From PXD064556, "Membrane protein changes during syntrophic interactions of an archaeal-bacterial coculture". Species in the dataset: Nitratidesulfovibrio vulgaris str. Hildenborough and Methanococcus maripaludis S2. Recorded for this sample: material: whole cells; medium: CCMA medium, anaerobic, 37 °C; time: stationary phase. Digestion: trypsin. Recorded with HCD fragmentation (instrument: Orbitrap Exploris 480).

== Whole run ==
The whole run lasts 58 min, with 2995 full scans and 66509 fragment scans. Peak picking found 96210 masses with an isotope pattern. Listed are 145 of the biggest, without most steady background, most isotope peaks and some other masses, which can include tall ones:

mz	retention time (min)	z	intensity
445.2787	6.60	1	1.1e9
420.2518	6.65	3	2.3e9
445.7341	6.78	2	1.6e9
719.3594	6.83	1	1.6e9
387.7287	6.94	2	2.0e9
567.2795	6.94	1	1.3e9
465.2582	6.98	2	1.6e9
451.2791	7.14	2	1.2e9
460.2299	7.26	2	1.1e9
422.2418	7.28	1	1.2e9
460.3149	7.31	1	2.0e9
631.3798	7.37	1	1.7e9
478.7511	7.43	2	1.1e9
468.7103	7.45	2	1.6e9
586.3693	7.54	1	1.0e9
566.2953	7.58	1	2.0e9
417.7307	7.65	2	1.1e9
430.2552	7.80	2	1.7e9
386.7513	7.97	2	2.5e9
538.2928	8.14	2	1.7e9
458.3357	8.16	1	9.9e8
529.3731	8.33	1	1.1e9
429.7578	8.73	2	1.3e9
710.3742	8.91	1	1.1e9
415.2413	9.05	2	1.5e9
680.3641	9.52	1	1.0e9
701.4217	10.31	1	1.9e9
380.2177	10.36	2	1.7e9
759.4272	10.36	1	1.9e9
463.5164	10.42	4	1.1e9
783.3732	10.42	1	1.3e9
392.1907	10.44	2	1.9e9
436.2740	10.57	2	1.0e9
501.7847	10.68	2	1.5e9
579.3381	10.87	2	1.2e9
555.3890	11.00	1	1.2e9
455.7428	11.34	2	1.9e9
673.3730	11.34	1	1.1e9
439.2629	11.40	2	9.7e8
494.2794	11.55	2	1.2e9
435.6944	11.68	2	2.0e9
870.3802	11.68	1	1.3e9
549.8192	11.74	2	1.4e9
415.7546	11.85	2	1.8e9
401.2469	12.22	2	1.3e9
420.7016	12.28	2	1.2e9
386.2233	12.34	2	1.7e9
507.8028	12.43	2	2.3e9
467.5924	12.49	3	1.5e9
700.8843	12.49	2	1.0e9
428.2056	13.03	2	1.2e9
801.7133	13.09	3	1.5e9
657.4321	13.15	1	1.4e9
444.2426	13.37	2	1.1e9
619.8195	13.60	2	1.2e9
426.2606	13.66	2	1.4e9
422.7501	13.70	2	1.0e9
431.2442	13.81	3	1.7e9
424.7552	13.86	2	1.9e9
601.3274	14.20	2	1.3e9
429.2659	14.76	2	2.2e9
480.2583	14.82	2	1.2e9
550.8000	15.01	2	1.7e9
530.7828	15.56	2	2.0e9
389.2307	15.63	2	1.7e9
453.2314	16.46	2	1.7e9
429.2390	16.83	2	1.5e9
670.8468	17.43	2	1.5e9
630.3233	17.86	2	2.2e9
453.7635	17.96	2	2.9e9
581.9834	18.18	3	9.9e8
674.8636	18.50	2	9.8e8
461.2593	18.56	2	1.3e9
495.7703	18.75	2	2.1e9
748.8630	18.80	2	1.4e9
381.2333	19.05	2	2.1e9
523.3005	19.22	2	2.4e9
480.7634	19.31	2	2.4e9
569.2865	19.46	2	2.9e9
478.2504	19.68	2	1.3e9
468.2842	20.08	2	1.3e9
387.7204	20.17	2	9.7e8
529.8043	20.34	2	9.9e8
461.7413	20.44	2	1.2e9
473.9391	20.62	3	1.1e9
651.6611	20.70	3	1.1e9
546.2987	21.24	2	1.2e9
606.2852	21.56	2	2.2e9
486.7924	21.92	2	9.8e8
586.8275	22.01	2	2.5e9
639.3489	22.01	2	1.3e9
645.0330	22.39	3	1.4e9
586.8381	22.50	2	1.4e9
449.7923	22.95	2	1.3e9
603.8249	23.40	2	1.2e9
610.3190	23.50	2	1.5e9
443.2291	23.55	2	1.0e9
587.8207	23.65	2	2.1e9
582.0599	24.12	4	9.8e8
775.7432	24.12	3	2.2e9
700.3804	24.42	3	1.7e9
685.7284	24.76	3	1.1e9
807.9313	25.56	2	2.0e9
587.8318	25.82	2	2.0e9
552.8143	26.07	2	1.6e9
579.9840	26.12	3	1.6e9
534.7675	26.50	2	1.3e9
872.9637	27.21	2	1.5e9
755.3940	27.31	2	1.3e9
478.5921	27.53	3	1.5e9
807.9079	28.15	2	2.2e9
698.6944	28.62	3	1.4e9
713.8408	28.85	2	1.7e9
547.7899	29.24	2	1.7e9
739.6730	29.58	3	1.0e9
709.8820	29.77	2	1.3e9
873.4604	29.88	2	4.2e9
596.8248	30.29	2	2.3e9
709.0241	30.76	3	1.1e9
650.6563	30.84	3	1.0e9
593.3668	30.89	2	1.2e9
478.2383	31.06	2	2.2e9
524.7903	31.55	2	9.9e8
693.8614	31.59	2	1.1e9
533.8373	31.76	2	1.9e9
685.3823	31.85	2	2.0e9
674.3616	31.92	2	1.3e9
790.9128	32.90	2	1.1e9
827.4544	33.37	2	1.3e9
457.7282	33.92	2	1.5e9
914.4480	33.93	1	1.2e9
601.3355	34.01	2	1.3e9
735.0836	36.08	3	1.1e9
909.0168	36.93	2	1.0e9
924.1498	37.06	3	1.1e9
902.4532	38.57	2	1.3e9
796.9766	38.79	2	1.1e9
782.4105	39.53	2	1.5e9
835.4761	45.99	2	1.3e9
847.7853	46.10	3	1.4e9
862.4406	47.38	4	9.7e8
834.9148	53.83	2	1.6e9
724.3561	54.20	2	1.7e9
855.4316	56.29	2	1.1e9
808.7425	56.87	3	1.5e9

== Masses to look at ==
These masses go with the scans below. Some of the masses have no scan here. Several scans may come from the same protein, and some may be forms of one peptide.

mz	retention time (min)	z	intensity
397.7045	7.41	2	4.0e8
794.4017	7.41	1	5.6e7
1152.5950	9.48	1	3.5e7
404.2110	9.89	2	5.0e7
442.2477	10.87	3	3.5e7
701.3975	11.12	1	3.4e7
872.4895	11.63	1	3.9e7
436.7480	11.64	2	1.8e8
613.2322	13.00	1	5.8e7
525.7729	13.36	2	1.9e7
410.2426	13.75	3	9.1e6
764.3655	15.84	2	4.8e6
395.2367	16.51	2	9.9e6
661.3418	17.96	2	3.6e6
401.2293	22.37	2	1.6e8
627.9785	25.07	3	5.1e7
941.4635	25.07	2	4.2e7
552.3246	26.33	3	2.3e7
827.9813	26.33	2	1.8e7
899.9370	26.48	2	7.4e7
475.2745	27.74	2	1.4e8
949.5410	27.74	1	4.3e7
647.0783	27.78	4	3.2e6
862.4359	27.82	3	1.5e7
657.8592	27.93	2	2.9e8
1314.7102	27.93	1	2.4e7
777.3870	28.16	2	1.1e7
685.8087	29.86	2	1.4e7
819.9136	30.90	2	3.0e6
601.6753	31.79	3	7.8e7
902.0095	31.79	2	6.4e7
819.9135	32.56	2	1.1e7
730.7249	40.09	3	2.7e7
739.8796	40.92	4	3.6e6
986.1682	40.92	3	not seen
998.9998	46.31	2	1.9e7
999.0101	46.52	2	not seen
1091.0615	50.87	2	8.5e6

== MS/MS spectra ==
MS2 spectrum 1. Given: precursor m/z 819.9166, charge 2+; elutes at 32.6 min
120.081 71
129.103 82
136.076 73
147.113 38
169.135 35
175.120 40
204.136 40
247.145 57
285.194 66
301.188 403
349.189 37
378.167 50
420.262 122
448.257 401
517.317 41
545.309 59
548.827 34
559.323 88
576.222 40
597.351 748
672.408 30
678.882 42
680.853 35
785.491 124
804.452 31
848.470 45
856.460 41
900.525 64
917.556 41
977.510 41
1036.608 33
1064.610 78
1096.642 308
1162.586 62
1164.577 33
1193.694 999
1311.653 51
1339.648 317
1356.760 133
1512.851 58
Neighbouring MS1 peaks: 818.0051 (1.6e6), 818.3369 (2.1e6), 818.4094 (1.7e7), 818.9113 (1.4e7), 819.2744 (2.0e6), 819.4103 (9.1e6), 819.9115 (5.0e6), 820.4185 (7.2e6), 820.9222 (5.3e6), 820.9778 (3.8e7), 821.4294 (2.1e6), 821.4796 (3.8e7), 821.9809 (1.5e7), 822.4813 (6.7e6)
Peak annotations: {"y1": 175.120, "y7": 848.470, "y8": 977.510, "y10": 1162.586, "b3": 378.167, "immonium F": 120.081, "immonium Y": 136.076}
Possible identities:
#1 VYDVNAEGEFVLQR 90%
Protein: Amino acid ABC transporter, periplasmic-binding protein (DVU_0712, Q72E67, Nitratidesulfovibrio vulgaris)

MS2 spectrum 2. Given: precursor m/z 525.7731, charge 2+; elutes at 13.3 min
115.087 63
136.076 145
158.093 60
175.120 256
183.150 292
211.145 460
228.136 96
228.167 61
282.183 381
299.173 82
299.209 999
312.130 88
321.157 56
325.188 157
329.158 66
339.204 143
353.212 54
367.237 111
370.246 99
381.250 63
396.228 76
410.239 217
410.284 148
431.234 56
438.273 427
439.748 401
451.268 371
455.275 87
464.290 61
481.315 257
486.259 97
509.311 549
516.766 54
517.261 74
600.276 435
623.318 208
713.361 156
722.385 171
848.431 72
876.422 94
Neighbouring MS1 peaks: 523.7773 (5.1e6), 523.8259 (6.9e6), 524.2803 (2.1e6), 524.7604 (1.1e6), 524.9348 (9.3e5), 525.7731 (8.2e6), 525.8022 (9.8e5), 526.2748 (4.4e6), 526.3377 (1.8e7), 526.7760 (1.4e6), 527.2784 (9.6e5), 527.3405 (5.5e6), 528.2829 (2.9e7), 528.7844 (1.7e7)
Peak annotations: {"y1": 175.120, "y3": 451.268, "y5": 623.318, "y6": 722.385, "y7 2+": 439.748, "b3": 329.158, "b6": 600.276, "b7": 713.361, "b8": 876.422, "y1-NH3": 158.093, "y2-NH3": 321.157, "y7-NH3 2+": 431.234, "b3-NH3": 312.130, "a8": 848.431, "precursor-H2O 2+": 516.766, "precursor-NH3 2+": 517.261, "immonium Y": 136.076}
Possible identities:
#1 GDRVGDLYR 99%
Protein: Amino acid ABC transporter, periplasmic-binding protein (DVU_0712, Q72E67, Nitratidesulfovibrio vulgaris)

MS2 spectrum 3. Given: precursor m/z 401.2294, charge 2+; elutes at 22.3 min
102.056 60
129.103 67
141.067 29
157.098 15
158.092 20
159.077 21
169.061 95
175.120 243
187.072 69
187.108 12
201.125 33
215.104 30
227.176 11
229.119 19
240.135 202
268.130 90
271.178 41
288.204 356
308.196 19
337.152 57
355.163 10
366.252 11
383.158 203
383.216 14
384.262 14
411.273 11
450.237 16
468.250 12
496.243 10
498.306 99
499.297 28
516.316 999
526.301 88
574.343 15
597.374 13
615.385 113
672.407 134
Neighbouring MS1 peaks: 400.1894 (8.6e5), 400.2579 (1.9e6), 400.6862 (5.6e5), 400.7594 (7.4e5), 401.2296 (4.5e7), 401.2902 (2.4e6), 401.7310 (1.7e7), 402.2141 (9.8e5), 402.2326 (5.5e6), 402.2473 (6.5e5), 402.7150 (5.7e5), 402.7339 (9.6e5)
Peak annotations: {"y1": 175.120, "y2": 288.204, "y4": 516.316, "y5": 615.385, "y5 2+": 308.196, "y6": 672.407, "b2": 187.072, "y1-NH3": 158.092, "y2-NH3": 271.178, "y3-NH3": 384.262, "y4-H2O": 498.306, "y5-H2O": 597.374, "b2-H2O": 169.061, "b3-H2O": 268.130, "b4-H2O": 383.158, "b5-H2O": 496.243, "a1": 102.056, "a2": 159.077, "internal-GV-CO": 129.103, "internal-GV": 157.098, "internal-VD-CO": 187.108, "internal-DL-CO": 201.125, "internal-VD": 215.104, "internal-LL": 227.176, "internal-DL": 229.119}
Possible identities:
#1 EGVDLLR 99%
Protein: Carbonic anhydrase (MMP1299, Q6LXQ0, Methanococcus maripaludis)

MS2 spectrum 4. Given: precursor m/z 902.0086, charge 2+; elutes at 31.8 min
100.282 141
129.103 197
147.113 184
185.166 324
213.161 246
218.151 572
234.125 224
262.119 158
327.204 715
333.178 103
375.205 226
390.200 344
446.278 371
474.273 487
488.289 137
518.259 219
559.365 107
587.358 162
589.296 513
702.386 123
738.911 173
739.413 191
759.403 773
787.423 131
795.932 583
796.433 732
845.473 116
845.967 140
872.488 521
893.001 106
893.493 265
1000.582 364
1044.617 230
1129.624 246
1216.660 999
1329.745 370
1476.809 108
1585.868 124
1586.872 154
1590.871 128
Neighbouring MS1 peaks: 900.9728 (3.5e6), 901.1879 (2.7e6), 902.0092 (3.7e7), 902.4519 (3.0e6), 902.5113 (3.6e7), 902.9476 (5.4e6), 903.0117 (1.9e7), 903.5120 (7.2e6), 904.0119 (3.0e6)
Peak annotations: {"y1": 147.113, "y2": 218.151, "y3": 333.178, "y4": 390.200, "y5": 518.259, "y6": 589.296, "y7": 702.386, "y8": 759.403, "y9": 872.488, "y10": 1000.582, "y11": 1129.624, "y12": 1216.660, "y13": 1329.745, "y14": 1476.809, "y14 2+": 738.911, "y15 2+": 795.932, "y16 2+": 845.473, "b2": 213.161, "b3": 327.204, "b4": 474.273, "b5": 587.358, "b9": 1044.617, "b15": 1585.868, "y1-H2O": 129.103, "y15-NH3 2+": 787.423, "a2": 185.166, "a4": 446.278, "a5": 559.365, "precursor-H2O 2+": 893.001, "precursor-NH3 2+": 893.493, "internal-NF-CO": 234.125, "internal-NF": 262.119, "internal-NFL": 375.205, "y14 2+ isotope": 739.413, "y15 2+ isotope": 796.433, "y16 2+ isotope": 845.967, "b15 isotope": 1586.872}
Possible identities:
#1 LVNFLSEKLGIAQGDAK 99%
Protein: Carbonic anhydrase (MMP1299, Q6LXQ0, Methanococcus maripaludis)

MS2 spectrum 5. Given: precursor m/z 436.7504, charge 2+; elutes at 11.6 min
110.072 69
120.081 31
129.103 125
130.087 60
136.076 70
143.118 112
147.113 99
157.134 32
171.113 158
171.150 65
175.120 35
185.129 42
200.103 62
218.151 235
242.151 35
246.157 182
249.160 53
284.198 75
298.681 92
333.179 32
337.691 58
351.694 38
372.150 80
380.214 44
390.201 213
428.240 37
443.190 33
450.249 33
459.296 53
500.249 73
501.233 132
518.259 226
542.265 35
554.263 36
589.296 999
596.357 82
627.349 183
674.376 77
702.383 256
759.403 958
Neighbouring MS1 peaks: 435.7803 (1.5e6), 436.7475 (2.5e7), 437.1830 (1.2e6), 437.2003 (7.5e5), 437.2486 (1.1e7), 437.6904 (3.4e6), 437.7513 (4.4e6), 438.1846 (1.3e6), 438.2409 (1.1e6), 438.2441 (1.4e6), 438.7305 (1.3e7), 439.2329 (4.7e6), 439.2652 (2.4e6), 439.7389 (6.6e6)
Against scan 4, the neutral mass is about 930.52 Da lighter. Shared peaks include scan 4's y1, y2, y3, y4, y5, y6, y7 and y8.
Peak annotations: {"y1": 147.113, "y2": 218.151, "y3": 333.179, "y4": 390.201, "y5": 518.259, "y6": 589.296, "y7": 702.383, "y7 2+": 351.694, "y8": 759.403, "b2": 171.113, "b3": 284.198, "y1-H2O": 129.103, "y1-NH3": 130.087, "y5-H2O": 500.249, "y5-NH3": 501.233, "a2": 143.118, "internal-IA-CO": 157.134, "internal-IA": 185.129, "internal-AQ": 200.103, "internal-GIA": 242.151, "internal-AQGD": 372.150}
Possible identities:
#1 LGIAQGDAK 99%
Protein: Carbonic anhydrase (MMP1299, Q6LXQ0, Methanococcus maripaludis)

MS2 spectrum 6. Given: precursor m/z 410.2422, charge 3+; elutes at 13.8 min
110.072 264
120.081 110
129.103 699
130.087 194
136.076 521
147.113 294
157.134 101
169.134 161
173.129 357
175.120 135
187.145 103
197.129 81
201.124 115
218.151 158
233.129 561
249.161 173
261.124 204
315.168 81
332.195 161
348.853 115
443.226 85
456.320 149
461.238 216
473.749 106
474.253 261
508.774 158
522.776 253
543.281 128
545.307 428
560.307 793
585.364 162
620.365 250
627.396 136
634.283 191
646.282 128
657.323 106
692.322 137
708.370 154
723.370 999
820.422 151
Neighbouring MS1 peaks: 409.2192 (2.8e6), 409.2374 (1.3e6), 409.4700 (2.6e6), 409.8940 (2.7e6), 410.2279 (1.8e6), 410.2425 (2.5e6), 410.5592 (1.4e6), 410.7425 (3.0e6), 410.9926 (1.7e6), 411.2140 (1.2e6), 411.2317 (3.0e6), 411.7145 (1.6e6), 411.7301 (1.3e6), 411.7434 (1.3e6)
Peak annotations: {"y1": 147.113, "y2": 218.151, "y1-H2O": 129.103, "y1-NH3": 130.087, "y2-NH3": 201.124, "immonium H": 110.072, "immonium F": 120.081}
Possible identities:
#1 HKEIKDFLAK 55%
#2 something unlisted 45%
Protein: YcfA family protein (DVU_1491, Q72BZ3, Nitratidesulfovibrio vulgaris), if the peptide is right

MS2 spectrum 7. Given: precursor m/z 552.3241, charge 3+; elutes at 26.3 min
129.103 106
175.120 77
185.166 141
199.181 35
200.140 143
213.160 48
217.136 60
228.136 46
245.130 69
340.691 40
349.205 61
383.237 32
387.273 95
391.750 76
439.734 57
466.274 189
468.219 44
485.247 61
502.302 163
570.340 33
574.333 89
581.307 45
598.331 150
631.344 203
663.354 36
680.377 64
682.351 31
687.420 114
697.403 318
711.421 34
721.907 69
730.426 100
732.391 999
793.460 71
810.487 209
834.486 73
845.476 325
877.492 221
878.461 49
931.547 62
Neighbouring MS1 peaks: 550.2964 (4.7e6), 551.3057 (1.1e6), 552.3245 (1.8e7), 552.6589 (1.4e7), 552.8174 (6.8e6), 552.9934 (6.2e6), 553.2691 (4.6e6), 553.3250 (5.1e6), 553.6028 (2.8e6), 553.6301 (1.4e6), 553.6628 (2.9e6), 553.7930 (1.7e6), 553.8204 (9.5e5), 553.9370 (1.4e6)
Peak annotations: {"y1": 175.120, "y3": 387.273, "y4": 502.302, "y5": 631.344, "y6": 732.391, "y7": 845.476, "y13 2+": 721.907, "b2": 213.160, "b7": 697.403, "b7 2+": 349.205, "b8": 810.487, "b7-NH3": 680.377, "b7-NH3 2+": 340.691, "b8-NH3": 793.460, "a2": 185.166, "internal-NI-CO": 200.140, "internal-NI": 228.136}
Possible identities:
#1 VIKNAGNIITEDVIR 99%
Protein: Carbonic anhydrase (MMP1299, Q6LXQ0, Methanococcus maripaludis)

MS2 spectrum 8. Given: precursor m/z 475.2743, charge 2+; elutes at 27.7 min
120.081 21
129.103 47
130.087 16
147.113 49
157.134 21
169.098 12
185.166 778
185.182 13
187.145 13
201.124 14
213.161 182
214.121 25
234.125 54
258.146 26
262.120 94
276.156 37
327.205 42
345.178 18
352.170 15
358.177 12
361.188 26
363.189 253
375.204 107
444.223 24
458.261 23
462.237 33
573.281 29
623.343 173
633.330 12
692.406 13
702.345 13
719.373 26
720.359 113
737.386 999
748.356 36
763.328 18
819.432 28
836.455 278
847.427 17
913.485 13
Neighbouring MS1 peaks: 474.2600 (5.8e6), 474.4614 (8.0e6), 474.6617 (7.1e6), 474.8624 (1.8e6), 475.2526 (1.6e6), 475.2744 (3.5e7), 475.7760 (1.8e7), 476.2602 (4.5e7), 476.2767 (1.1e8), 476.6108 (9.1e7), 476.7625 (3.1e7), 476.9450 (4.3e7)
Compared with scan 4, this peptide measures about 853.47 Da lighter. Recurring here: that scan's b2, b3 and y1. Moved by the same mass: that scan's y11 to 276.156 (y2 here), y12 to 363.189 (y3 here), y14 to 623.343 (y5 here).
Peak annotations: {"y1": 147.113, "y2": 276.156, "y3": 363.189, "y5": 623.343, "y6": 737.386, "y7": 836.455, "b2": 213.161, "b3": 327.205, "y1-H2O": 129.103, "y1-NH3": 130.087, "y2-H2O": 258.146, "y3-H2O": 345.178, "y4-H2O": 458.261, "y6-H2O": 719.373, "y6-NH3": 720.359, "y7-NH3": 819.432, "a2": 185.166, "internal-LS": 201.124, "internal-VN": 214.121, "internal-NF-CO": 234.125, "internal-NF": 262.120, "internal-VNF": 361.188, "internal-NFL": 375.204, "internal-NFLS": 462.237, "immonium F": 120.081}
Possible identities:
#1 LVNFLSEK 99%
Protein: Carbonic anhydrase (MMP1299, Q6LXQ0, Methanococcus maripaludis)

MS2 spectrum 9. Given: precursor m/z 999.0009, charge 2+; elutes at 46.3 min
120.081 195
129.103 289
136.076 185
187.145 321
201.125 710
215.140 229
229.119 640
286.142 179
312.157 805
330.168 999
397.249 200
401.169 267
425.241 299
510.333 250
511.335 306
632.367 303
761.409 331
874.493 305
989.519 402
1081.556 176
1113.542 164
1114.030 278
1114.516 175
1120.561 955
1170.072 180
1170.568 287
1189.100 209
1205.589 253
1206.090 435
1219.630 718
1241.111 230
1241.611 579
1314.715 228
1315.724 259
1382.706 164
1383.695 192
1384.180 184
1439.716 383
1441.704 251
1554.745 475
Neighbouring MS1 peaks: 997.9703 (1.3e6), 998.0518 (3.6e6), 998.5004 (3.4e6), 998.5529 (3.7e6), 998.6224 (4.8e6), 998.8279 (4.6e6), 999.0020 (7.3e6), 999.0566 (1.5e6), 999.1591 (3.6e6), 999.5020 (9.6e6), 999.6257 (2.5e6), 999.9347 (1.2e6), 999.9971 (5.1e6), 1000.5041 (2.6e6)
Peak annotations: {"y6": 632.367, "y7": 761.409, "y8": 874.493, "y9": 989.519, "y10": 1120.561, "y11": 1219.630, "y12": 1382.706, "y13": 1439.716, "y14": 1554.745, "b2": 229.119, "b3": 330.168, "y1-H2O": 129.103, "b3-H2O": 312.157, "b4-H2O": 425.241, "a2": 201.125, "internal-IT-CO": 187.145, "internal-IT": 215.140, "internal-IDG": 286.142, "immonium Y": 136.076}
Possible identities:
#1 DITIDGYVMDIETGDLVK 99%
Protein: Carbonic anhydrase (MMP1299, Q6LXQ0, Methanococcus maripaludis)

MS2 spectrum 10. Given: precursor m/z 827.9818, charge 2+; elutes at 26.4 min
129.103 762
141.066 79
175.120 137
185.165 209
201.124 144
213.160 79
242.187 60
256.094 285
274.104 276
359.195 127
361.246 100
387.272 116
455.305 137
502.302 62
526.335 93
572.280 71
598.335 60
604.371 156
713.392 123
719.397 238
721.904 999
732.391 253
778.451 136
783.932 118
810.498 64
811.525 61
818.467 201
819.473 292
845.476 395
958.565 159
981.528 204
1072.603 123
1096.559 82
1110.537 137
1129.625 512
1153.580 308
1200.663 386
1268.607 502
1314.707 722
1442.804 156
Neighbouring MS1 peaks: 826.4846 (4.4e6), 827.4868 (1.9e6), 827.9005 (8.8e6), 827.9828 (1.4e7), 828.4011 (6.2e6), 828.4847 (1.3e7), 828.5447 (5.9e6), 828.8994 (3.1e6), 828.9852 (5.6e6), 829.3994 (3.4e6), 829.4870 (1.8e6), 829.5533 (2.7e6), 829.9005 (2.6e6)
The same neutral mass as scan 7, in a different charge state and at about the same time. Shared peaks include scan 7's b2, y1, y3, y4, y6, y7 and y13 2+.
Peak annotations: {"y1": 175.120, "y3": 387.272, "y4": 502.302, "y6": 732.391, "y7": 845.476, "y8": 958.565, "y9": 1072.603, "y10": 1129.625, "y11": 1200.663, "y12": 1314.707, "y13": 1442.804, "y13 2+": 721.904, "y14 2+": 778.451, "b2": 213.160, "b4": 455.305, "b5": 526.335, "y13-NH3 2+": 713.392, "a2": 185.165, "precursor-NH3 2+": 819.473, "internal-IK": 242.187}
Possible identities:
#1 VIKNAGNIITEDVIR 99%
Protein: Carbonic anhydrase (MMP1299, Q6LXQ0, Methanococcus maripaludis)

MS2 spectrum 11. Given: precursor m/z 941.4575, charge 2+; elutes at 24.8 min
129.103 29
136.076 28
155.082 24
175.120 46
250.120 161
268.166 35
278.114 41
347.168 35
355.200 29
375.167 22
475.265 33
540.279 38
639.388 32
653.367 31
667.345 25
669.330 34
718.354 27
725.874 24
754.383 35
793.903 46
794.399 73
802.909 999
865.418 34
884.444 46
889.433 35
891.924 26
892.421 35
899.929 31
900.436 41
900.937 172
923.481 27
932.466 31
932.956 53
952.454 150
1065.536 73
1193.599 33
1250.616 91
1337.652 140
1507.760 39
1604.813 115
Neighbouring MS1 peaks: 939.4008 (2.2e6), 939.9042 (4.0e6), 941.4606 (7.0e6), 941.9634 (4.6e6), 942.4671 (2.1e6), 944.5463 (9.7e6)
Peak annotations: {"y1": 175.120, "y3": 347.168, "y4": 475.265, "y6": 718.354, "y7": 865.418, "y8": 952.454, "y9": 1065.536, "y10": 1193.599, "y11": 1250.616, "y12": 1337.652, "y12 2+": 669.330, "y13 2+": 725.874, "y14": 1507.760, "y14 2+": 754.383, "y15": 1604.813, "y15 2+": 802.909, "y16 2+": 884.444, "b2": 278.114, "b3": 375.167, "y15-H2O 2+": 793.903, "y15-NH3 2+": 794.399, "a2": 250.120, "precursor-H2O 2+": 932.466, "precursor-NH3 2+": 932.956, "internal-PG": 155.082, "internal-PGL": 268.166, "internal-PGLS": 355.200, "internal-PGLSGQ": 540.279, "immonium Y": 136.076}
Possible identities:
#1 NYPGLSGQISFNEKGDR 90%
Protein: Amino acid ABC transporter, periplasmic-binding protein (DVU_0712, Q72E67, Nitratidesulfovibrio vulgaris)

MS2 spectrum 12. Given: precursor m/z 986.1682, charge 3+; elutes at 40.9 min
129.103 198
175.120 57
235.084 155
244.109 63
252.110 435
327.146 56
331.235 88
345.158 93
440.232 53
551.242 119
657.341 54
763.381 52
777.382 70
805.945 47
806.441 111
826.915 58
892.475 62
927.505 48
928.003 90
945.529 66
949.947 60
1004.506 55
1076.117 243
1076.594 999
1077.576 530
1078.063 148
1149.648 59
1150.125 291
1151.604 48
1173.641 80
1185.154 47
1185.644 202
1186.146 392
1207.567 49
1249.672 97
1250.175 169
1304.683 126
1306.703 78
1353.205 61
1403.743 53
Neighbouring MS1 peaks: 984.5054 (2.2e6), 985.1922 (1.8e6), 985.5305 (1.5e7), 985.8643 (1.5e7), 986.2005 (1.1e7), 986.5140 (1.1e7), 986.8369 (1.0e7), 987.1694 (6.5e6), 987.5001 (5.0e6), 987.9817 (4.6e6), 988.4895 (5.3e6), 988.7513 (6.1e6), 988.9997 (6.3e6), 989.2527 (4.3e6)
Peak annotations: {"y3": 331.235, "y9": 945.529, "y11": 1173.641, "y12": 1304.683, "y13": 1403.743, "y25 2+": 1353.205, "b2": 252.110, "b5": 551.242, "b9": 1004.506, "b14 2+": 777.382, "b15 2+": 826.915, "b17 2+": 949.947, "b22 2+": 1207.567, "b2-NH3": 235.084}
Possible identities:
#1 NHPAMPKDITIDGYVMDIETGDLVKIA 90%
Protein: Carbonic anhydrase (MMP1299, Q6LXQ0, Methanococcus maripaludis)

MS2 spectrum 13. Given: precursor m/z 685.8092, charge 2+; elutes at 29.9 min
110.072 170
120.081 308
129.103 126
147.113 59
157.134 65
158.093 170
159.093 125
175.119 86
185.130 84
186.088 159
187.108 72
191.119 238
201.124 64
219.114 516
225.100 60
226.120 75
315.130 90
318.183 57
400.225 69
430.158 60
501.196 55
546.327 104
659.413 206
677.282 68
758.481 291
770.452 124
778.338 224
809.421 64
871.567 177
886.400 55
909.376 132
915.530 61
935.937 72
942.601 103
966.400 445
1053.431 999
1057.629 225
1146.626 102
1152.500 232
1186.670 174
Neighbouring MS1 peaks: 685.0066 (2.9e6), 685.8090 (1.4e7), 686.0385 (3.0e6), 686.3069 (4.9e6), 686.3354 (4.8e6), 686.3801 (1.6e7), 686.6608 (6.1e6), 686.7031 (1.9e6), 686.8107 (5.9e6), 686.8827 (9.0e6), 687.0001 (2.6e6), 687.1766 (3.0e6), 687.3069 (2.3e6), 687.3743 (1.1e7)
Peak annotations: none
Possible identities: none found

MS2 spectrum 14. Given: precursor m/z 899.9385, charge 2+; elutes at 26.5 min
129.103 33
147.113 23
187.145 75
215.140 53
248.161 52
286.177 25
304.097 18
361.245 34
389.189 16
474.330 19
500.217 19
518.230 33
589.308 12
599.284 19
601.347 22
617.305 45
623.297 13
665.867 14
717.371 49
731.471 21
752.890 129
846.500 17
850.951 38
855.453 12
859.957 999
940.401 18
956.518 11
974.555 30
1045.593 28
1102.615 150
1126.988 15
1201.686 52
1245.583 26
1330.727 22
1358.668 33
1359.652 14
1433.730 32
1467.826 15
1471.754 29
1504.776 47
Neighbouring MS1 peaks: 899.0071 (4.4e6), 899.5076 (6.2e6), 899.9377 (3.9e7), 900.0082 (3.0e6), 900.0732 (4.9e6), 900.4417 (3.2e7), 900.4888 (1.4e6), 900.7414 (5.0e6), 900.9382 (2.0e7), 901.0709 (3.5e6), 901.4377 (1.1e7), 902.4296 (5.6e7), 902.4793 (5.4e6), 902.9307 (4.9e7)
Peak annotations: none
Possible identities: no confident match

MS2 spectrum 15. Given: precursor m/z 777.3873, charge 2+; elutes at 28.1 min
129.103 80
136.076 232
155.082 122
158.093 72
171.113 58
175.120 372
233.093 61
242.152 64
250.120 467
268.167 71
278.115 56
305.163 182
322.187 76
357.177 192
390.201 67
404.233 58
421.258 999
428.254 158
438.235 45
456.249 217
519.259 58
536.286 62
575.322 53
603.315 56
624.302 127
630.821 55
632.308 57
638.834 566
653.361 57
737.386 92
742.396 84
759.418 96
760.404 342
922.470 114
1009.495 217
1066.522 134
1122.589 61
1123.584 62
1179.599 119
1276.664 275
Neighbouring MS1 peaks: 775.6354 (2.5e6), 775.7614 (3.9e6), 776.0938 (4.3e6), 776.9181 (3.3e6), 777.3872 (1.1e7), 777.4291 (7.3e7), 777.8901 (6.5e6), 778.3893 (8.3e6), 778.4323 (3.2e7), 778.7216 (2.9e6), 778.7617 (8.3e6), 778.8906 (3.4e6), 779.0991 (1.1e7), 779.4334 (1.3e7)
Against scan 11, this peptide measures about 328.14 Da lighter. Shared peaks include scan 11's b2. Shifted by that mass: that scan's y8 to 624.302 (y5 here), y9 to 737.386 (y6 here), y11 to 922.470 (y8 here), y12 to 1009.495 (y9 here), y14 to 1179.599 (y11 here).
Peak annotations: {"y3": 390.201, "y5": 624.302, "y6": 737.386, "y8": 922.470, "y9": 1009.495, "y10": 1122.589, "y11": 1179.599, "y12": 1276.664, "y12 2+": 638.834, "b2": 278.115, "b6": 632.308, "y1-H2O": 129.103, "y4-H2O": 519.259, "a2": 250.120, "internal-PGL": 268.167, "immonium Y": 136.076, "y10 isotope": 1123.584}
Possible identities:
#1 NYPGLSGQISFNEK 99%
Protein: Amino acid ABC transporter, periplasmic-binding protein (DVU_0712, Q72E67, Nitratidesulfovibrio vulgaris)

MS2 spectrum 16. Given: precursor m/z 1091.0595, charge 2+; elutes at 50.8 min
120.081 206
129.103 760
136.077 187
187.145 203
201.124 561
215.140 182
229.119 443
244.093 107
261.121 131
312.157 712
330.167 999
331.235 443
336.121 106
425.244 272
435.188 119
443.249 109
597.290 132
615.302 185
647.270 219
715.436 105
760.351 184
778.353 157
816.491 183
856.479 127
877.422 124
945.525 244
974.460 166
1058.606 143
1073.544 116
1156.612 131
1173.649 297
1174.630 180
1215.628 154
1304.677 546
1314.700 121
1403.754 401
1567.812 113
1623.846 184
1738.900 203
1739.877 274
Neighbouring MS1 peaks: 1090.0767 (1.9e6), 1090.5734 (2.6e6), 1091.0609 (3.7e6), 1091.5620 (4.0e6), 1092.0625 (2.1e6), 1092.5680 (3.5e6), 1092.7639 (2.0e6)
Against scan 9, the neutral mass is about 184.12 Da heavier. The peaks in common include that scan's b2 and b3. Shifted by that mass: scan 9's y6 to 816.491 (y8 here), y7 to 945.525 (y9 here), y8 to 1058.606 (y10 here), y9 to 1173.649 (y11 here), y10 to 1304.677 (y12 here).
Peak annotations: {"y3": 331.235, "y7": 715.436, "y8": 816.491, "y9": 945.525, "y10": 1058.606, "y11": 1173.649, "y12": 1304.677, "y13": 1403.754, "y15": 1623.846, "b2": 229.119, "b3": 330.167, "b4": 443.249, "b6": 615.302, "b7": 778.353, "b8": 877.422, "y11-NH3": 1156.612, "b3-H2O": 312.157, "b4-H2O": 425.244, "b6-H2O": 597.290, "b7-H2O": 760.351, "a2": 201.124, "internal-IT-CO": 187.145, "internal-IT": 215.140, "internal-DGY": 336.121, "internal-DGYV": 435.188, "immonium Y": 136.077}
Possible identities:
#1 DITIDGYVMDIETGDLVKIA 99%
Protein: Carbonic anhydrase (MMP1299, Q6LXQ0, Methanococcus maripaludis)

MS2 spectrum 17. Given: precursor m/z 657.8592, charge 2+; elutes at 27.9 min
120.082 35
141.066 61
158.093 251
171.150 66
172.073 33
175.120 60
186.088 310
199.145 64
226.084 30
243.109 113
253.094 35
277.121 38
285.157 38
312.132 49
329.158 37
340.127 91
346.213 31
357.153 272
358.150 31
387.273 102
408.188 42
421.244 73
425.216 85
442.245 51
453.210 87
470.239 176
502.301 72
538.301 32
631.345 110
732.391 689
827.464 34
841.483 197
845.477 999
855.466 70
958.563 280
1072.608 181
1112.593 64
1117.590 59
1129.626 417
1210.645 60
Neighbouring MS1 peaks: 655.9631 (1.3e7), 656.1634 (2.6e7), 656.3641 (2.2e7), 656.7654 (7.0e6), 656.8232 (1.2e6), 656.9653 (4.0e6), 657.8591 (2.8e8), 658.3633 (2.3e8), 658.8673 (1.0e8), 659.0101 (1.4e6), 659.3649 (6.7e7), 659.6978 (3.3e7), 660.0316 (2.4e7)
Against scan 10, the neutral mass is about 340.25 Da lighter. The peaks in common include that scan's y1, y3, y4, y6, y7, y8, y9 and y10. Moved by the same mass: that scan's b5 to 186.088 (b2 here).
Peak annotations: {"y1": 175.120, "y3": 387.273, "y4": 502.301, "y5": 631.345, "y6": 732.391, "y7": 845.477, "y8": 958.563, "y9": 1072.608, "y10": 1129.626, "b2": 186.088, "b3": 243.109, "b4": 357.153, "b5": 470.239, "y7-H2O": 827.464, "y10-NH3": 1112.593, "b3-NH3": 226.084, "b4-NH3": 340.127, "b5-NH3": 453.210, "a2": 158.093, "a4": 329.158, "a5": 442.245, "internal-GN": 172.073, "internal-GNI": 285.157}
Possible identities:
#1 NAGNIITEDVIR 99%
Protein: Carbonic anhydrase (MMP1299, Q6LXQ0, Methanococcus maripaludis)

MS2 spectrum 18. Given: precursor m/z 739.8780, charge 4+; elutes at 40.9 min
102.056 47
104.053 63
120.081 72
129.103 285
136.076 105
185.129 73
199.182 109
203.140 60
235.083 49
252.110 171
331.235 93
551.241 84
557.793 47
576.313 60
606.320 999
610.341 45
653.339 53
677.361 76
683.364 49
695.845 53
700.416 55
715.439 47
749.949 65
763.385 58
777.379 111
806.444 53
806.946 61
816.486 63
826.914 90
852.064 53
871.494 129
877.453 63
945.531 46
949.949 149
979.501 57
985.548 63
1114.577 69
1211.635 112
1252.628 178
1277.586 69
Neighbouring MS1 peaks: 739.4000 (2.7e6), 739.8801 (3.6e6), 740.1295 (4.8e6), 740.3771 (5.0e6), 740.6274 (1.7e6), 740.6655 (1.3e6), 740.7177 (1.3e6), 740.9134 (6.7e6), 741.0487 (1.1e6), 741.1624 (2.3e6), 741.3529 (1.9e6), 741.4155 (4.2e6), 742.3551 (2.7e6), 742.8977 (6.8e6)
Same neutral mass as scan 12, in a different charge state and at about the same time. Recurring here: scan 12's b2, b5, b14 2+, b15 2+, b17 2+, y3 and y9.
Peak annotations: {"y2": 203.140, "y3": 331.235, "y7": 715.439, "y8": 816.486, "y9": 945.531, "b2": 252.110, "b5": 551.241, "b13 2+": 695.845, "b14 2+": 777.379, "b15 2+": 826.914, "b17 2+": 949.949, "y2-H2O": 185.129, "b2-NH3": 235.083, "immonium E": 102.056, "immonium M": 104.053, "immonium Y": 136.076}
Possible identities:
#1 NHPAMPKDITIDGYVMDIETGDLVKIA 90%
Protein: Carbonic anhydrase (MMP1299, Q6LXQ0, Methanococcus maripaludis)

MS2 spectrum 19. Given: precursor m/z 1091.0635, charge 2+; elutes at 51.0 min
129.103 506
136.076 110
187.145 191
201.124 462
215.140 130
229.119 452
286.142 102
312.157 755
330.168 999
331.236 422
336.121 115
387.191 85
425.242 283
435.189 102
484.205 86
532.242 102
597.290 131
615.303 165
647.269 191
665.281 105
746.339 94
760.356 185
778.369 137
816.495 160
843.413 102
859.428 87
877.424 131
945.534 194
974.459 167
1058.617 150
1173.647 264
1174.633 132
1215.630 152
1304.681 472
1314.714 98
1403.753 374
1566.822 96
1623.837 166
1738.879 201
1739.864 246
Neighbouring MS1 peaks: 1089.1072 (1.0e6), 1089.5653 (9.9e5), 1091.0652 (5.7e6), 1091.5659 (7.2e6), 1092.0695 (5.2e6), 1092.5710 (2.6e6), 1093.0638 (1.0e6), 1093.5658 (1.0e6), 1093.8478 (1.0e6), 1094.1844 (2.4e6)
The same precursor as scan 16 and at about the same time. Recurring here: scan 16's y3, y8, y9, y10, y11, y12, y13 and y15.
Peak annotations: {"y3": 331.236, "y8": 816.495, "y9": 945.534, "y10": 1058.617, "y11": 1173.647, "y12": 1304.681, "y13": 1403.753, "y14": 1566.822, "y15": 1623.837, "y16": 1738.879, "b2": 229.119, "b3": 330.168, "b6": 615.303, "b7": 778.369, "b8": 877.424, "b3-H2O": 312.157, "b4-H2O": 425.242, "b6-H2O": 597.290, "b7-H2O": 760.356, "b8-H2O": 859.428, "a2": 201.124, "internal-IT-CO": 187.145, "internal-IT": 215.140, "internal-IDG": 286.142, "internal-DGY": 336.121, "internal-TIDG": 387.191, "internal-DGYV": 435.189, "immonium Y": 136.076}
Possible identities:
#1 DITIDGYVMDIETGDLVKIA 99%
Protein: Carbonic anhydrase (MMP1299, Q6LXQ0, Methanococcus maripaludis)

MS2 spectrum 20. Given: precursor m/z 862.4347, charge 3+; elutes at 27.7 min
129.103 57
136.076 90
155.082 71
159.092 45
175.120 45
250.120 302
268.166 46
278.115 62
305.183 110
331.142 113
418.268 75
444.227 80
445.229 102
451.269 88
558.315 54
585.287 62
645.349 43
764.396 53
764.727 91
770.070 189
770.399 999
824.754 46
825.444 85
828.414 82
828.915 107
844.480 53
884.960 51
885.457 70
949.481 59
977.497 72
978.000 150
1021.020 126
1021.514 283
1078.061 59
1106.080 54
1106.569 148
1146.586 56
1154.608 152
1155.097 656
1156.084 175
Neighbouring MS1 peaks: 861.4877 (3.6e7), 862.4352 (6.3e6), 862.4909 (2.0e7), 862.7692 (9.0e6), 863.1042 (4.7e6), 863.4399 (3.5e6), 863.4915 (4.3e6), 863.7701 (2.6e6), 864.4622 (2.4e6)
Against scan 11, this peptide measures about 703.38 Da heavier. The peaks in common include that scan's b2 and y1. Shifted by that mass, divided by the ion's charge: scan 11's y12 2+ to 1021.020 (y18 2+ here).
Peak annotations: {"y1": 175.120, "y3": 451.269, "y14 2+": 828.414, "y15 2+": 884.960, "y17 2+": 977.497, "y18 2+": 1021.020, "y21 3+": 770.070, "b2": 278.115, "a2": 250.120, "internal-PGL": 268.166, "immonium Y": 136.076, "y14 2+ isotope": 828.915, "y15 2+ isotope": 885.457, "y17 2+ isotope": 978.000, "y18 2+ isotope": 1021.514}
Possible identities:
#1 NYPGLSGQISFNEKGDRVGDLYR 90%
Protein: Amino acid ABC transporter, periplasmic-binding protein (DVU_0712, Q72E67, Nitratidesulfovibrio vulgaris)

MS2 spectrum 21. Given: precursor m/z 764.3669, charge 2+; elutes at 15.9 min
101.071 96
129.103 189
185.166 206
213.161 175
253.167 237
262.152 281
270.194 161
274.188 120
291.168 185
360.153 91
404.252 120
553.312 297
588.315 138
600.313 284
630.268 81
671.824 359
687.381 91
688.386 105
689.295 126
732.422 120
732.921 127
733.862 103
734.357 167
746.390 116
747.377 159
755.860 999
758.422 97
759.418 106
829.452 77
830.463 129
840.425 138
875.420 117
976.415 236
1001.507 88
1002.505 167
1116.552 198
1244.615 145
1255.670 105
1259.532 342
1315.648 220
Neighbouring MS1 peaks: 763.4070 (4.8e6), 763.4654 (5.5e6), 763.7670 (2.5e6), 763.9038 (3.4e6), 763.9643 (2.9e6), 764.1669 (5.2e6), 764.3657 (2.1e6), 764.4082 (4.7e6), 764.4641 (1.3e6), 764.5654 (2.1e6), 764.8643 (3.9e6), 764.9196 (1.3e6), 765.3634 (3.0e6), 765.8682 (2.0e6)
Peak annotations: {"y8": 1001.507, "y1-H2O": 129.103, "a1": 101.071, "precursor-NH3 2+": 755.860}
Possible identities:
#1 QHFNGNFNM(ox)FKK 45%
#2 something unlisted 55%
Protein: a variant or close relative of Indole-3-glycerol phosphate synthase (trpC, Q6LYI3, Methanococcus maripaludis), if the peptide is right

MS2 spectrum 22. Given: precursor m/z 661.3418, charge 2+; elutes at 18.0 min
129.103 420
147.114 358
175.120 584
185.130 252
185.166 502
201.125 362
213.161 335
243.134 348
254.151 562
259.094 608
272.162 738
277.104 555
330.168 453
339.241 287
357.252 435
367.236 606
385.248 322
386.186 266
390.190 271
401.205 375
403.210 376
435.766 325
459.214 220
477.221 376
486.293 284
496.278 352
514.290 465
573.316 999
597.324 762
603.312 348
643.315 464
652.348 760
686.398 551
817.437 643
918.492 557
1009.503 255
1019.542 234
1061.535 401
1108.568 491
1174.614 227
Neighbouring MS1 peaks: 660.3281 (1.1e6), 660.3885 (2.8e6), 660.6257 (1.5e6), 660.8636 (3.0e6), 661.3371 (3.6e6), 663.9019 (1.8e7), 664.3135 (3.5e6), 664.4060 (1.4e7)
Peak annotations: {"y1": 175.120, "y3": 403.210, "y5": 573.316, "y6": 686.398, "y7": 817.437, "y8": 918.492, "y9": 1019.542, "y3-NH3": 386.186}
Possible identities:
#1 STNTTMIGINNR 90%
Protein: Indole-3-glycerol phosphate synthase (trpC, Q6LYI3, Methanococcus maripaludis)
Looks chimeric with: VIVGYREDELK, charge 2, m/z 660.86; its peaks: y1 147.114, b2 213.161, y8 1009.503, b9 1061.535, y9 1108.568, b10 1174.614

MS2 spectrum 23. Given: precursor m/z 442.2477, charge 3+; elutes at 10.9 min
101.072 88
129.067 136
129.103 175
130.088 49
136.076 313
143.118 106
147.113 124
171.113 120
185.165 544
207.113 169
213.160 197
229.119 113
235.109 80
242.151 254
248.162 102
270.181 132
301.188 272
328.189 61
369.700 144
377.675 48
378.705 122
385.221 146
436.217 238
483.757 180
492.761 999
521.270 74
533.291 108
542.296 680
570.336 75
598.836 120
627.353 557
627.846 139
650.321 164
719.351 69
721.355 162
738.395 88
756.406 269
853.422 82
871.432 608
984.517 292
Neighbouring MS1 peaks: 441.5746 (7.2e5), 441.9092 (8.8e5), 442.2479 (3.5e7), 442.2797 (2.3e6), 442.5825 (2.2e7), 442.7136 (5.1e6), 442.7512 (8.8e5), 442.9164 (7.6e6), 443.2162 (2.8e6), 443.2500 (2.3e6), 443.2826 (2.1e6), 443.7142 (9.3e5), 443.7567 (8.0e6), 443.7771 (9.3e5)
Peak annotations: {"y1": 147.113, "y2": 248.162, "y3": 385.221, "y5": 570.336, "y6": 627.353, "y7": 756.406, "y7 2+": 378.705, "y8": 871.432, "y8 2+": 436.217, "y9": 984.517, "y9 2+": 492.761, "y10 2+": 542.296, "y11 2+": 598.836, "b2": 129.067, "b3": 242.151, "y1-H2O": 129.103, "y1-NH3": 130.088, "y7-H2O": 738.395, "y7-H2O 2+": 369.700, "y8-H2O": 853.422, "y9-H2O 2+": 483.757, "y10-H2O 2+": 533.291, "a2": 101.072, "internal-GL-CO": 143.118, "internal-GL": 171.113, "internal-LV-CO": 185.165, "internal-LV": 213.160, "internal-LD": 229.119, "internal-GLV": 270.181, "internal-VLD": 328.189}
Possible identities:
#1 AGLVLDEGGKHTK 99%
Protein: YcfA family protein (DVU_1491, Q72BZ3, Nitratidesulfovibrio vulgaris)
Looks chimeric with: YAEGYPGK, charge 2, m/z 442.71; its peaks: b2 235.109, y3 301.188, y5 521.270, y6 650.321, y7 721.355

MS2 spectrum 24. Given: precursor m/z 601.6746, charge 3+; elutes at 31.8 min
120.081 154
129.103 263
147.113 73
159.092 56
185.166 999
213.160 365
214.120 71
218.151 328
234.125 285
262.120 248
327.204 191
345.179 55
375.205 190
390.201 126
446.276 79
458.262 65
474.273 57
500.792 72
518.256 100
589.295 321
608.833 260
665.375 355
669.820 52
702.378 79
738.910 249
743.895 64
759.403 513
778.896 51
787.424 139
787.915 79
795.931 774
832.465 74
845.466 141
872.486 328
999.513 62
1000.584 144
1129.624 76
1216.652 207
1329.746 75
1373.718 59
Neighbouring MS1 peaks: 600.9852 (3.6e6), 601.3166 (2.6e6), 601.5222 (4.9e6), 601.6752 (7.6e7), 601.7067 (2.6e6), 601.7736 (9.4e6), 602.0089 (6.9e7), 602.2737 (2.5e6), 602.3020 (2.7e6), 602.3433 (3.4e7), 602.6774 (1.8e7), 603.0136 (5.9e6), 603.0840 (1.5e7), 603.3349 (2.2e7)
The same neutral mass as scan 4, at another charge and at about the same time. The peaks in common include that scan's y9, y10, y11, y12, y13, y14 2+, y15 2+ and y16 2+.
Peak annotations: {"y1": 147.113, "y2": 218.151, "y4": 390.201, "y5": 518.256, "y6": 589.295, "y7": 702.378, "y8": 759.403, "y9": 872.486, "y10": 1000.584, "y10 2+": 500.792, "y11": 1129.624, "y12": 1216.652, "y12 2+": 608.833, "y13": 1329.746, "y13 2+": 665.375, "y14 2+": 738.910, "y15 2+": 795.931, "y16 2+": 845.466, "b2": 213.160, "b3": 327.204, "b4": 474.273, "y1-H2O": 129.103, "y15-NH3 2+": 787.424, "a2": 185.166, "a4": 446.276, "internal-VN": 214.120, "internal-NF-CO": 234.125, "internal-NF": 262.120, "internal-SEK": 345.179, "internal-NFL": 375.205, "internal-LSEK": 458.262, "immonium F": 120.081}
Possible identities:
#1 LVNFLSEKLGIAQGDAK 99%
Protein: Carbonic anhydrase (MMP1299, Q6LXQ0, Methanococcus maripaludis)

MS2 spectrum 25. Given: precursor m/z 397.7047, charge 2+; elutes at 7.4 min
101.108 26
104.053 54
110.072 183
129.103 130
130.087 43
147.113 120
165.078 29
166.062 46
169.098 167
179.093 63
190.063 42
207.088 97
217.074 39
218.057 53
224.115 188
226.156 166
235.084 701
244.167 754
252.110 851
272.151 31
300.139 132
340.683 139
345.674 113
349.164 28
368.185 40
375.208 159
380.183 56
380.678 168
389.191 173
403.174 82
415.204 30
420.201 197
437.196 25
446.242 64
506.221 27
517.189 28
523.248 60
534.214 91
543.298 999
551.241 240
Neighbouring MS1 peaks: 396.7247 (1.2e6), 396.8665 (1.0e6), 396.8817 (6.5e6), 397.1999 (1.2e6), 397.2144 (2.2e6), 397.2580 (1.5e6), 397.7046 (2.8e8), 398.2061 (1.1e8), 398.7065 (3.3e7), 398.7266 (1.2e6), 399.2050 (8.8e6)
Peak annotations: {"y1": 147.113, "y2": 244.167, "y3": 375.208, "y4": 446.242, "y5": 543.298, "y5 2+": 272.151, "y6 2+": 340.683, "b2": 252.110, "b3": 349.164, "b4": 420.201, "b5": 551.241, "y1-H2O": 129.103, "y1-NH3": 130.087, "y2-H2O": 226.156, "b2-NH3": 235.084, "b4-NH3": 403.174, "b5-NH3": 534.214, "a2": 224.115, "a5": 523.248, "precursor-NH3 2+": 389.191, "internal-PA": 169.098, "internal-PAM": 300.139, "internal-HPAM": 437.196, "immonium K": 101.108, "immonium M": 104.053, "immonium H": 110.072}
Possible identities:
#1 NHPAMPK 99%
Protein: Carbonic anhydrase (MMP1299, Q6LXQ0, Methanococcus maripaludis)

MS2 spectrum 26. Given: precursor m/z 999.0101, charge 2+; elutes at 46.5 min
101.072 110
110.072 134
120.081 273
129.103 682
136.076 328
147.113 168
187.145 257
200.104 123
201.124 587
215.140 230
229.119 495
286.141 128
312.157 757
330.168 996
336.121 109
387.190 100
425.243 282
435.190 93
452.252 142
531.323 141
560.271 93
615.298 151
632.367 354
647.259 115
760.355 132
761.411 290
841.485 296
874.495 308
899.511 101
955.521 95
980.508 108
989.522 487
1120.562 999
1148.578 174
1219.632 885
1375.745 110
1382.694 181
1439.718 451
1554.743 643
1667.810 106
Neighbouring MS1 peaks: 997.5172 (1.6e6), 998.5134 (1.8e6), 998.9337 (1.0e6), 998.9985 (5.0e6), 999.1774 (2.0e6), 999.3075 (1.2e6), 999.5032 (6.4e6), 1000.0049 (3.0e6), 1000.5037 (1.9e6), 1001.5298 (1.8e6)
Same precursor as scan 9 and at about the same time. Recurring here: that scan's y7, y8, y9, y10, y11, y12, y13 and y14.
Peak annotations: {"y1": 147.113, "y5": 531.323, "y6": 632.367, "y7": 761.411, "y8": 874.495, "y9": 989.522, "y10": 1120.562, "y11": 1219.632, "y12": 1382.694, "y13": 1439.718, "y14": 1554.743, "b2": 229.119, "b3": 330.168, "b6": 615.298, "y1-H2O": 129.103, "b3-H2O": 312.157, "b4-H2O": 425.243, "b7-H2O": 760.355, "a2": 201.124, "internal-IT-CO": 187.145, "internal-IT": 215.140, "internal-IDG": 286.141, "internal-DGY": 336.121, "internal-TIDG": 387.190, "internal-DGYV": 435.190, "immonium Y": 136.076}
Possible identities:
#1 DITIDGYVMDIETGDLVK 90%
Protein: Carbonic anhydrase (MMP1299, Q6LXQ0, Methanococcus maripaludis)

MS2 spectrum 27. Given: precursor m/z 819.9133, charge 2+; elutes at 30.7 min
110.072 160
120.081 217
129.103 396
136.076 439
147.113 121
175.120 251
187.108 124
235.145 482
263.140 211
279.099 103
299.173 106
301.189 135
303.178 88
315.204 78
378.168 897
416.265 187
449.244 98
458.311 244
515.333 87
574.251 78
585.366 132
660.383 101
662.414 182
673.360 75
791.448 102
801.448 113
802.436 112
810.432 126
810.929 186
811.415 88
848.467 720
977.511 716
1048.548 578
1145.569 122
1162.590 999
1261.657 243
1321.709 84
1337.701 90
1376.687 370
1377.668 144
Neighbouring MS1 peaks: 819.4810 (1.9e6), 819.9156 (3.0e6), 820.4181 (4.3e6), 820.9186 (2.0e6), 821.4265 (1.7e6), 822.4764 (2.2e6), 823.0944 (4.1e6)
Same precursor as scan 1, but 2 min earlier. Shared peaks include that scan's b3, y1, y7, y8 and y10.
Peak annotations: {"y1": 175.120, "y2": 303.178, "y3": 416.265, "y4": 515.333, "y6": 791.448, "y7": 848.467, "y8": 977.511, "y9": 1048.548, "y10": 1162.590, "y11": 1261.657, "y12": 1376.687, "b2": 263.140, "b3": 378.168, "y10-NH3": 1145.569, "b5-NH3": 574.251, "a2": 235.145, "internal-YD": 279.099, "immonium F": 120.081, "immonium Y": 136.076}
Possible identities:
#1 VYDVNAEGEFVLQR 99%
Protein: Amino acid ABC transporter, periplasmic-binding protein (DVU_0712, Q72E67, Nitratidesulfovibrio vulgaris)

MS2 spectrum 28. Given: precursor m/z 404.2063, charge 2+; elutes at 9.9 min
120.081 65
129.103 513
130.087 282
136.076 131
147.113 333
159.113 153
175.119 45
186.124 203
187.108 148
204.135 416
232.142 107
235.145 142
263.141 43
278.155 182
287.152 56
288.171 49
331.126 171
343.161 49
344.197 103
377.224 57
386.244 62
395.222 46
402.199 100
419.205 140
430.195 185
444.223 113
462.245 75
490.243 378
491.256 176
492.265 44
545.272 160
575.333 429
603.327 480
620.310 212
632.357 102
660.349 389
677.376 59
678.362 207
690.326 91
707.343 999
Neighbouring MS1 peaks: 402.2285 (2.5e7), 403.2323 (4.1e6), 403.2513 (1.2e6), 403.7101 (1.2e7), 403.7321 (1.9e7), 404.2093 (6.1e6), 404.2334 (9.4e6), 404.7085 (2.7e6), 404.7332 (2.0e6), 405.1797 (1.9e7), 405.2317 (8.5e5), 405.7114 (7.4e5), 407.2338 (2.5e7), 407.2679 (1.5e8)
Peak annotations: {"y1": 175.119, "y2": 232.142, "y4": 444.223, "y5": 545.272, "b2": 263.141, "y6-H2O": 690.326, "a2": 235.145, "immonium Y": 136.076}
Possible identities:
#1 VYTPDGR 55%
#2 something unlisted 45%
Protein: YcfA family protein (DVU_1491, Q72BZ3, Nitratidesulfovibrio vulgaris), if the peptide is right

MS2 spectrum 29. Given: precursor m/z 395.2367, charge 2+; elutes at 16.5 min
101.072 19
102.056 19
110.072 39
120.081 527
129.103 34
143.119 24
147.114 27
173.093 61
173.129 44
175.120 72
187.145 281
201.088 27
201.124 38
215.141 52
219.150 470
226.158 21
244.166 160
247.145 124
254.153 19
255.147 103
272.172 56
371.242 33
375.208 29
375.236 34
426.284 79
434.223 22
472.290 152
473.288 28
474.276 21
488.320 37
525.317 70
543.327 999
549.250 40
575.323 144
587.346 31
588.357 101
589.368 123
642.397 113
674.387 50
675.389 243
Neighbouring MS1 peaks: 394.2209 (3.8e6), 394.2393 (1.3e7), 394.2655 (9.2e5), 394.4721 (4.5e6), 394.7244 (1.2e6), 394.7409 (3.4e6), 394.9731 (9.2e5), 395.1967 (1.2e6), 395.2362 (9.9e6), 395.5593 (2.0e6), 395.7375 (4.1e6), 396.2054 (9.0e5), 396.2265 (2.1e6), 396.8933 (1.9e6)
Peak annotations: {"y1": 175.120, "y2": 272.172, "y3": 371.242, "y4": 472.290, "y5": 543.327, "y6": 642.397, "b2": 247.145, "y2-NH3": 255.147, "y5-H2O": 525.317, "a2": 219.150, "internal-AT": 173.093, "internal-TV-CO": 173.129, "internal-TV": 201.124, "immonium F": 120.081}
Possible identities:
#1 FVATVPR 98%
Protein: YcfA family protein (DVU_1491, Q72BZ3, Nitratidesulfovibrio vulgaris)

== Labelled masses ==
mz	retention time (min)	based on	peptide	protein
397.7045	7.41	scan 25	NHPAMPK	Carbonic anhydrase (Q6LXQ0)
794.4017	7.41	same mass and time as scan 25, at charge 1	NHPAMPK	Carbonic anhydrase (Q6LXQ0)
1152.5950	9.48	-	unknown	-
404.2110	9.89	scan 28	VYTPDGR (uncertain)	YcfA family protein (Q72BZ3), if the peptide is right
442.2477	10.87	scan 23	AGLVLDEGGKHTK	YcfA family protein (Q72BZ3)
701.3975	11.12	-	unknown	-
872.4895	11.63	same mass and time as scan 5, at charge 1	LGIAQGDAK	Carbonic anhydrase (Q6LXQ0)
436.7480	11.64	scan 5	LGIAQGDAK	Carbonic anhydrase (Q6LXQ0)
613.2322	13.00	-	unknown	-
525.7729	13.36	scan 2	GDRVGDLYR	Amino acid ABC transporter, periplasmic-binding protein (Q72E67)
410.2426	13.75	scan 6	HKEIKDFLAK (uncertain)	YcfA family protein (Q72BZ3), if the peptide is right
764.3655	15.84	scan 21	QHFNGNFNM(ox)FKK (only a guess)	a variant or close relative of trpC, if the peptide is right
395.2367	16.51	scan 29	FVATVPR	YcfA family protein (Q72BZ3)
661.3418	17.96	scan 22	STNTTMIGINNR	trpC
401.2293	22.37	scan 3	EGVDLLR	Carbonic anhydrase (Q6LXQ0)
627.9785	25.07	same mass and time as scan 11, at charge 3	NYPGLSGQISFNEKGDR	Amino acid ABC transporter, periplasmic-binding protein (Q72E67)
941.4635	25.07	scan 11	NYPGLSGQISFNEKGDR	Amino acid ABC transporter, periplasmic-binding protein (Q72E67)
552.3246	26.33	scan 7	VIKNAGNIITEDVIR	Carbonic anhydrase (Q6LXQ0)
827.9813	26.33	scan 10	VIKNAGNIITEDVIR	Carbonic anhydrase (Q6LXQ0)
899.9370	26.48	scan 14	unknown	-
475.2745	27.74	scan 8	LVNFLSEK	Carbonic anhydrase (Q6LXQ0)
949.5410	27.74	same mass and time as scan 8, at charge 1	LVNFLSEK	Carbonic anhydrase (Q6LXQ0)
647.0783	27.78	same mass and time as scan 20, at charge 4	NYPGLSGQISFNEKGDRVGDLYR	Amino acid ABC transporter, periplasmic-binding protein (Q72E67)
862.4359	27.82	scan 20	NYPGLSGQISFNEKGDRVGDLYR	Amino acid ABC transporter, periplasmic-binding protein (Q72E67)
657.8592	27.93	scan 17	NAGNIITEDVIR	Carbonic anhydrase (Q6LXQ0)
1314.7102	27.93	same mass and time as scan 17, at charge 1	NAGNIITEDVIR	Carbonic anhydrase (Q6LXQ0)
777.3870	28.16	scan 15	NYPGLSGQISFNEK	Amino acid ABC transporter, periplasmic-binding protein (Q72E67)
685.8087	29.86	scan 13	unknown	-
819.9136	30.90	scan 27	VYDVNAEGEFVLQR	Amino acid ABC transporter, periplasmic-binding protein (Q72E67)
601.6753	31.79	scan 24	LVNFLSEKLGIAQGDAK	Carbonic anhydrase (Q6LXQ0)
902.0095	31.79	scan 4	LVNFLSEKLGIAQGDAK	Carbonic anhydrase (Q6LXQ0)
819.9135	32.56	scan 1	VYDVNAEGEFVLQR	Amino acid ABC transporter, periplasmic-binding protein (Q72E67)
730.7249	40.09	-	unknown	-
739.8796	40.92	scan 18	NHPAMPKDITIDGYVMDIETGDLVKIA	Carbonic anhydrase (Q6LXQ0)
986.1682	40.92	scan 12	NHPAMPKDITIDGYVMDIETGDLVKIA	Carbonic anhydrase (Q6LXQ0)
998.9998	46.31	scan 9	DITIDGYVMDIETGDLVK	Carbonic anhydrase (Q6LXQ0)
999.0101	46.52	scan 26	DITIDGYVMDIETGDLVK	Carbonic anhydrase (Q6LXQ0)
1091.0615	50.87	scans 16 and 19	DITIDGYVMDIETGDLVKIA	Carbonic anhydrase (Q6LXQ0)

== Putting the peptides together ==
- Scans 1, 2, 11, 15, 20 and 27: 5 peptides of Amino acid ABC transporter, periplasmic-binding protein (DVU_0712, Q72E67, Nitratidesulfovibrio vulgaris). These scans cover residues 340-376 of its 376 residues.
- Scans 3, 4, 5, 7, 8, 9, 10, 12, 16, 17, 18, 19, 24, 25 and 26: 10 peptides of Carbonic anhydrase (MMP1299, Q6LXQ0, Methanococcus maripaludis). These scans cover residues 21-52 and 117-150 of its 150 residues.
- Scans 23 and 29: 2 peptides of YcfA family protein (DVU_1491, Q72BZ3, Nitratidesulfovibrio vulgaris). These scans cover residues 13-25 and 33-39 of its 60 residues. Scans 6 and 28 may belong here too.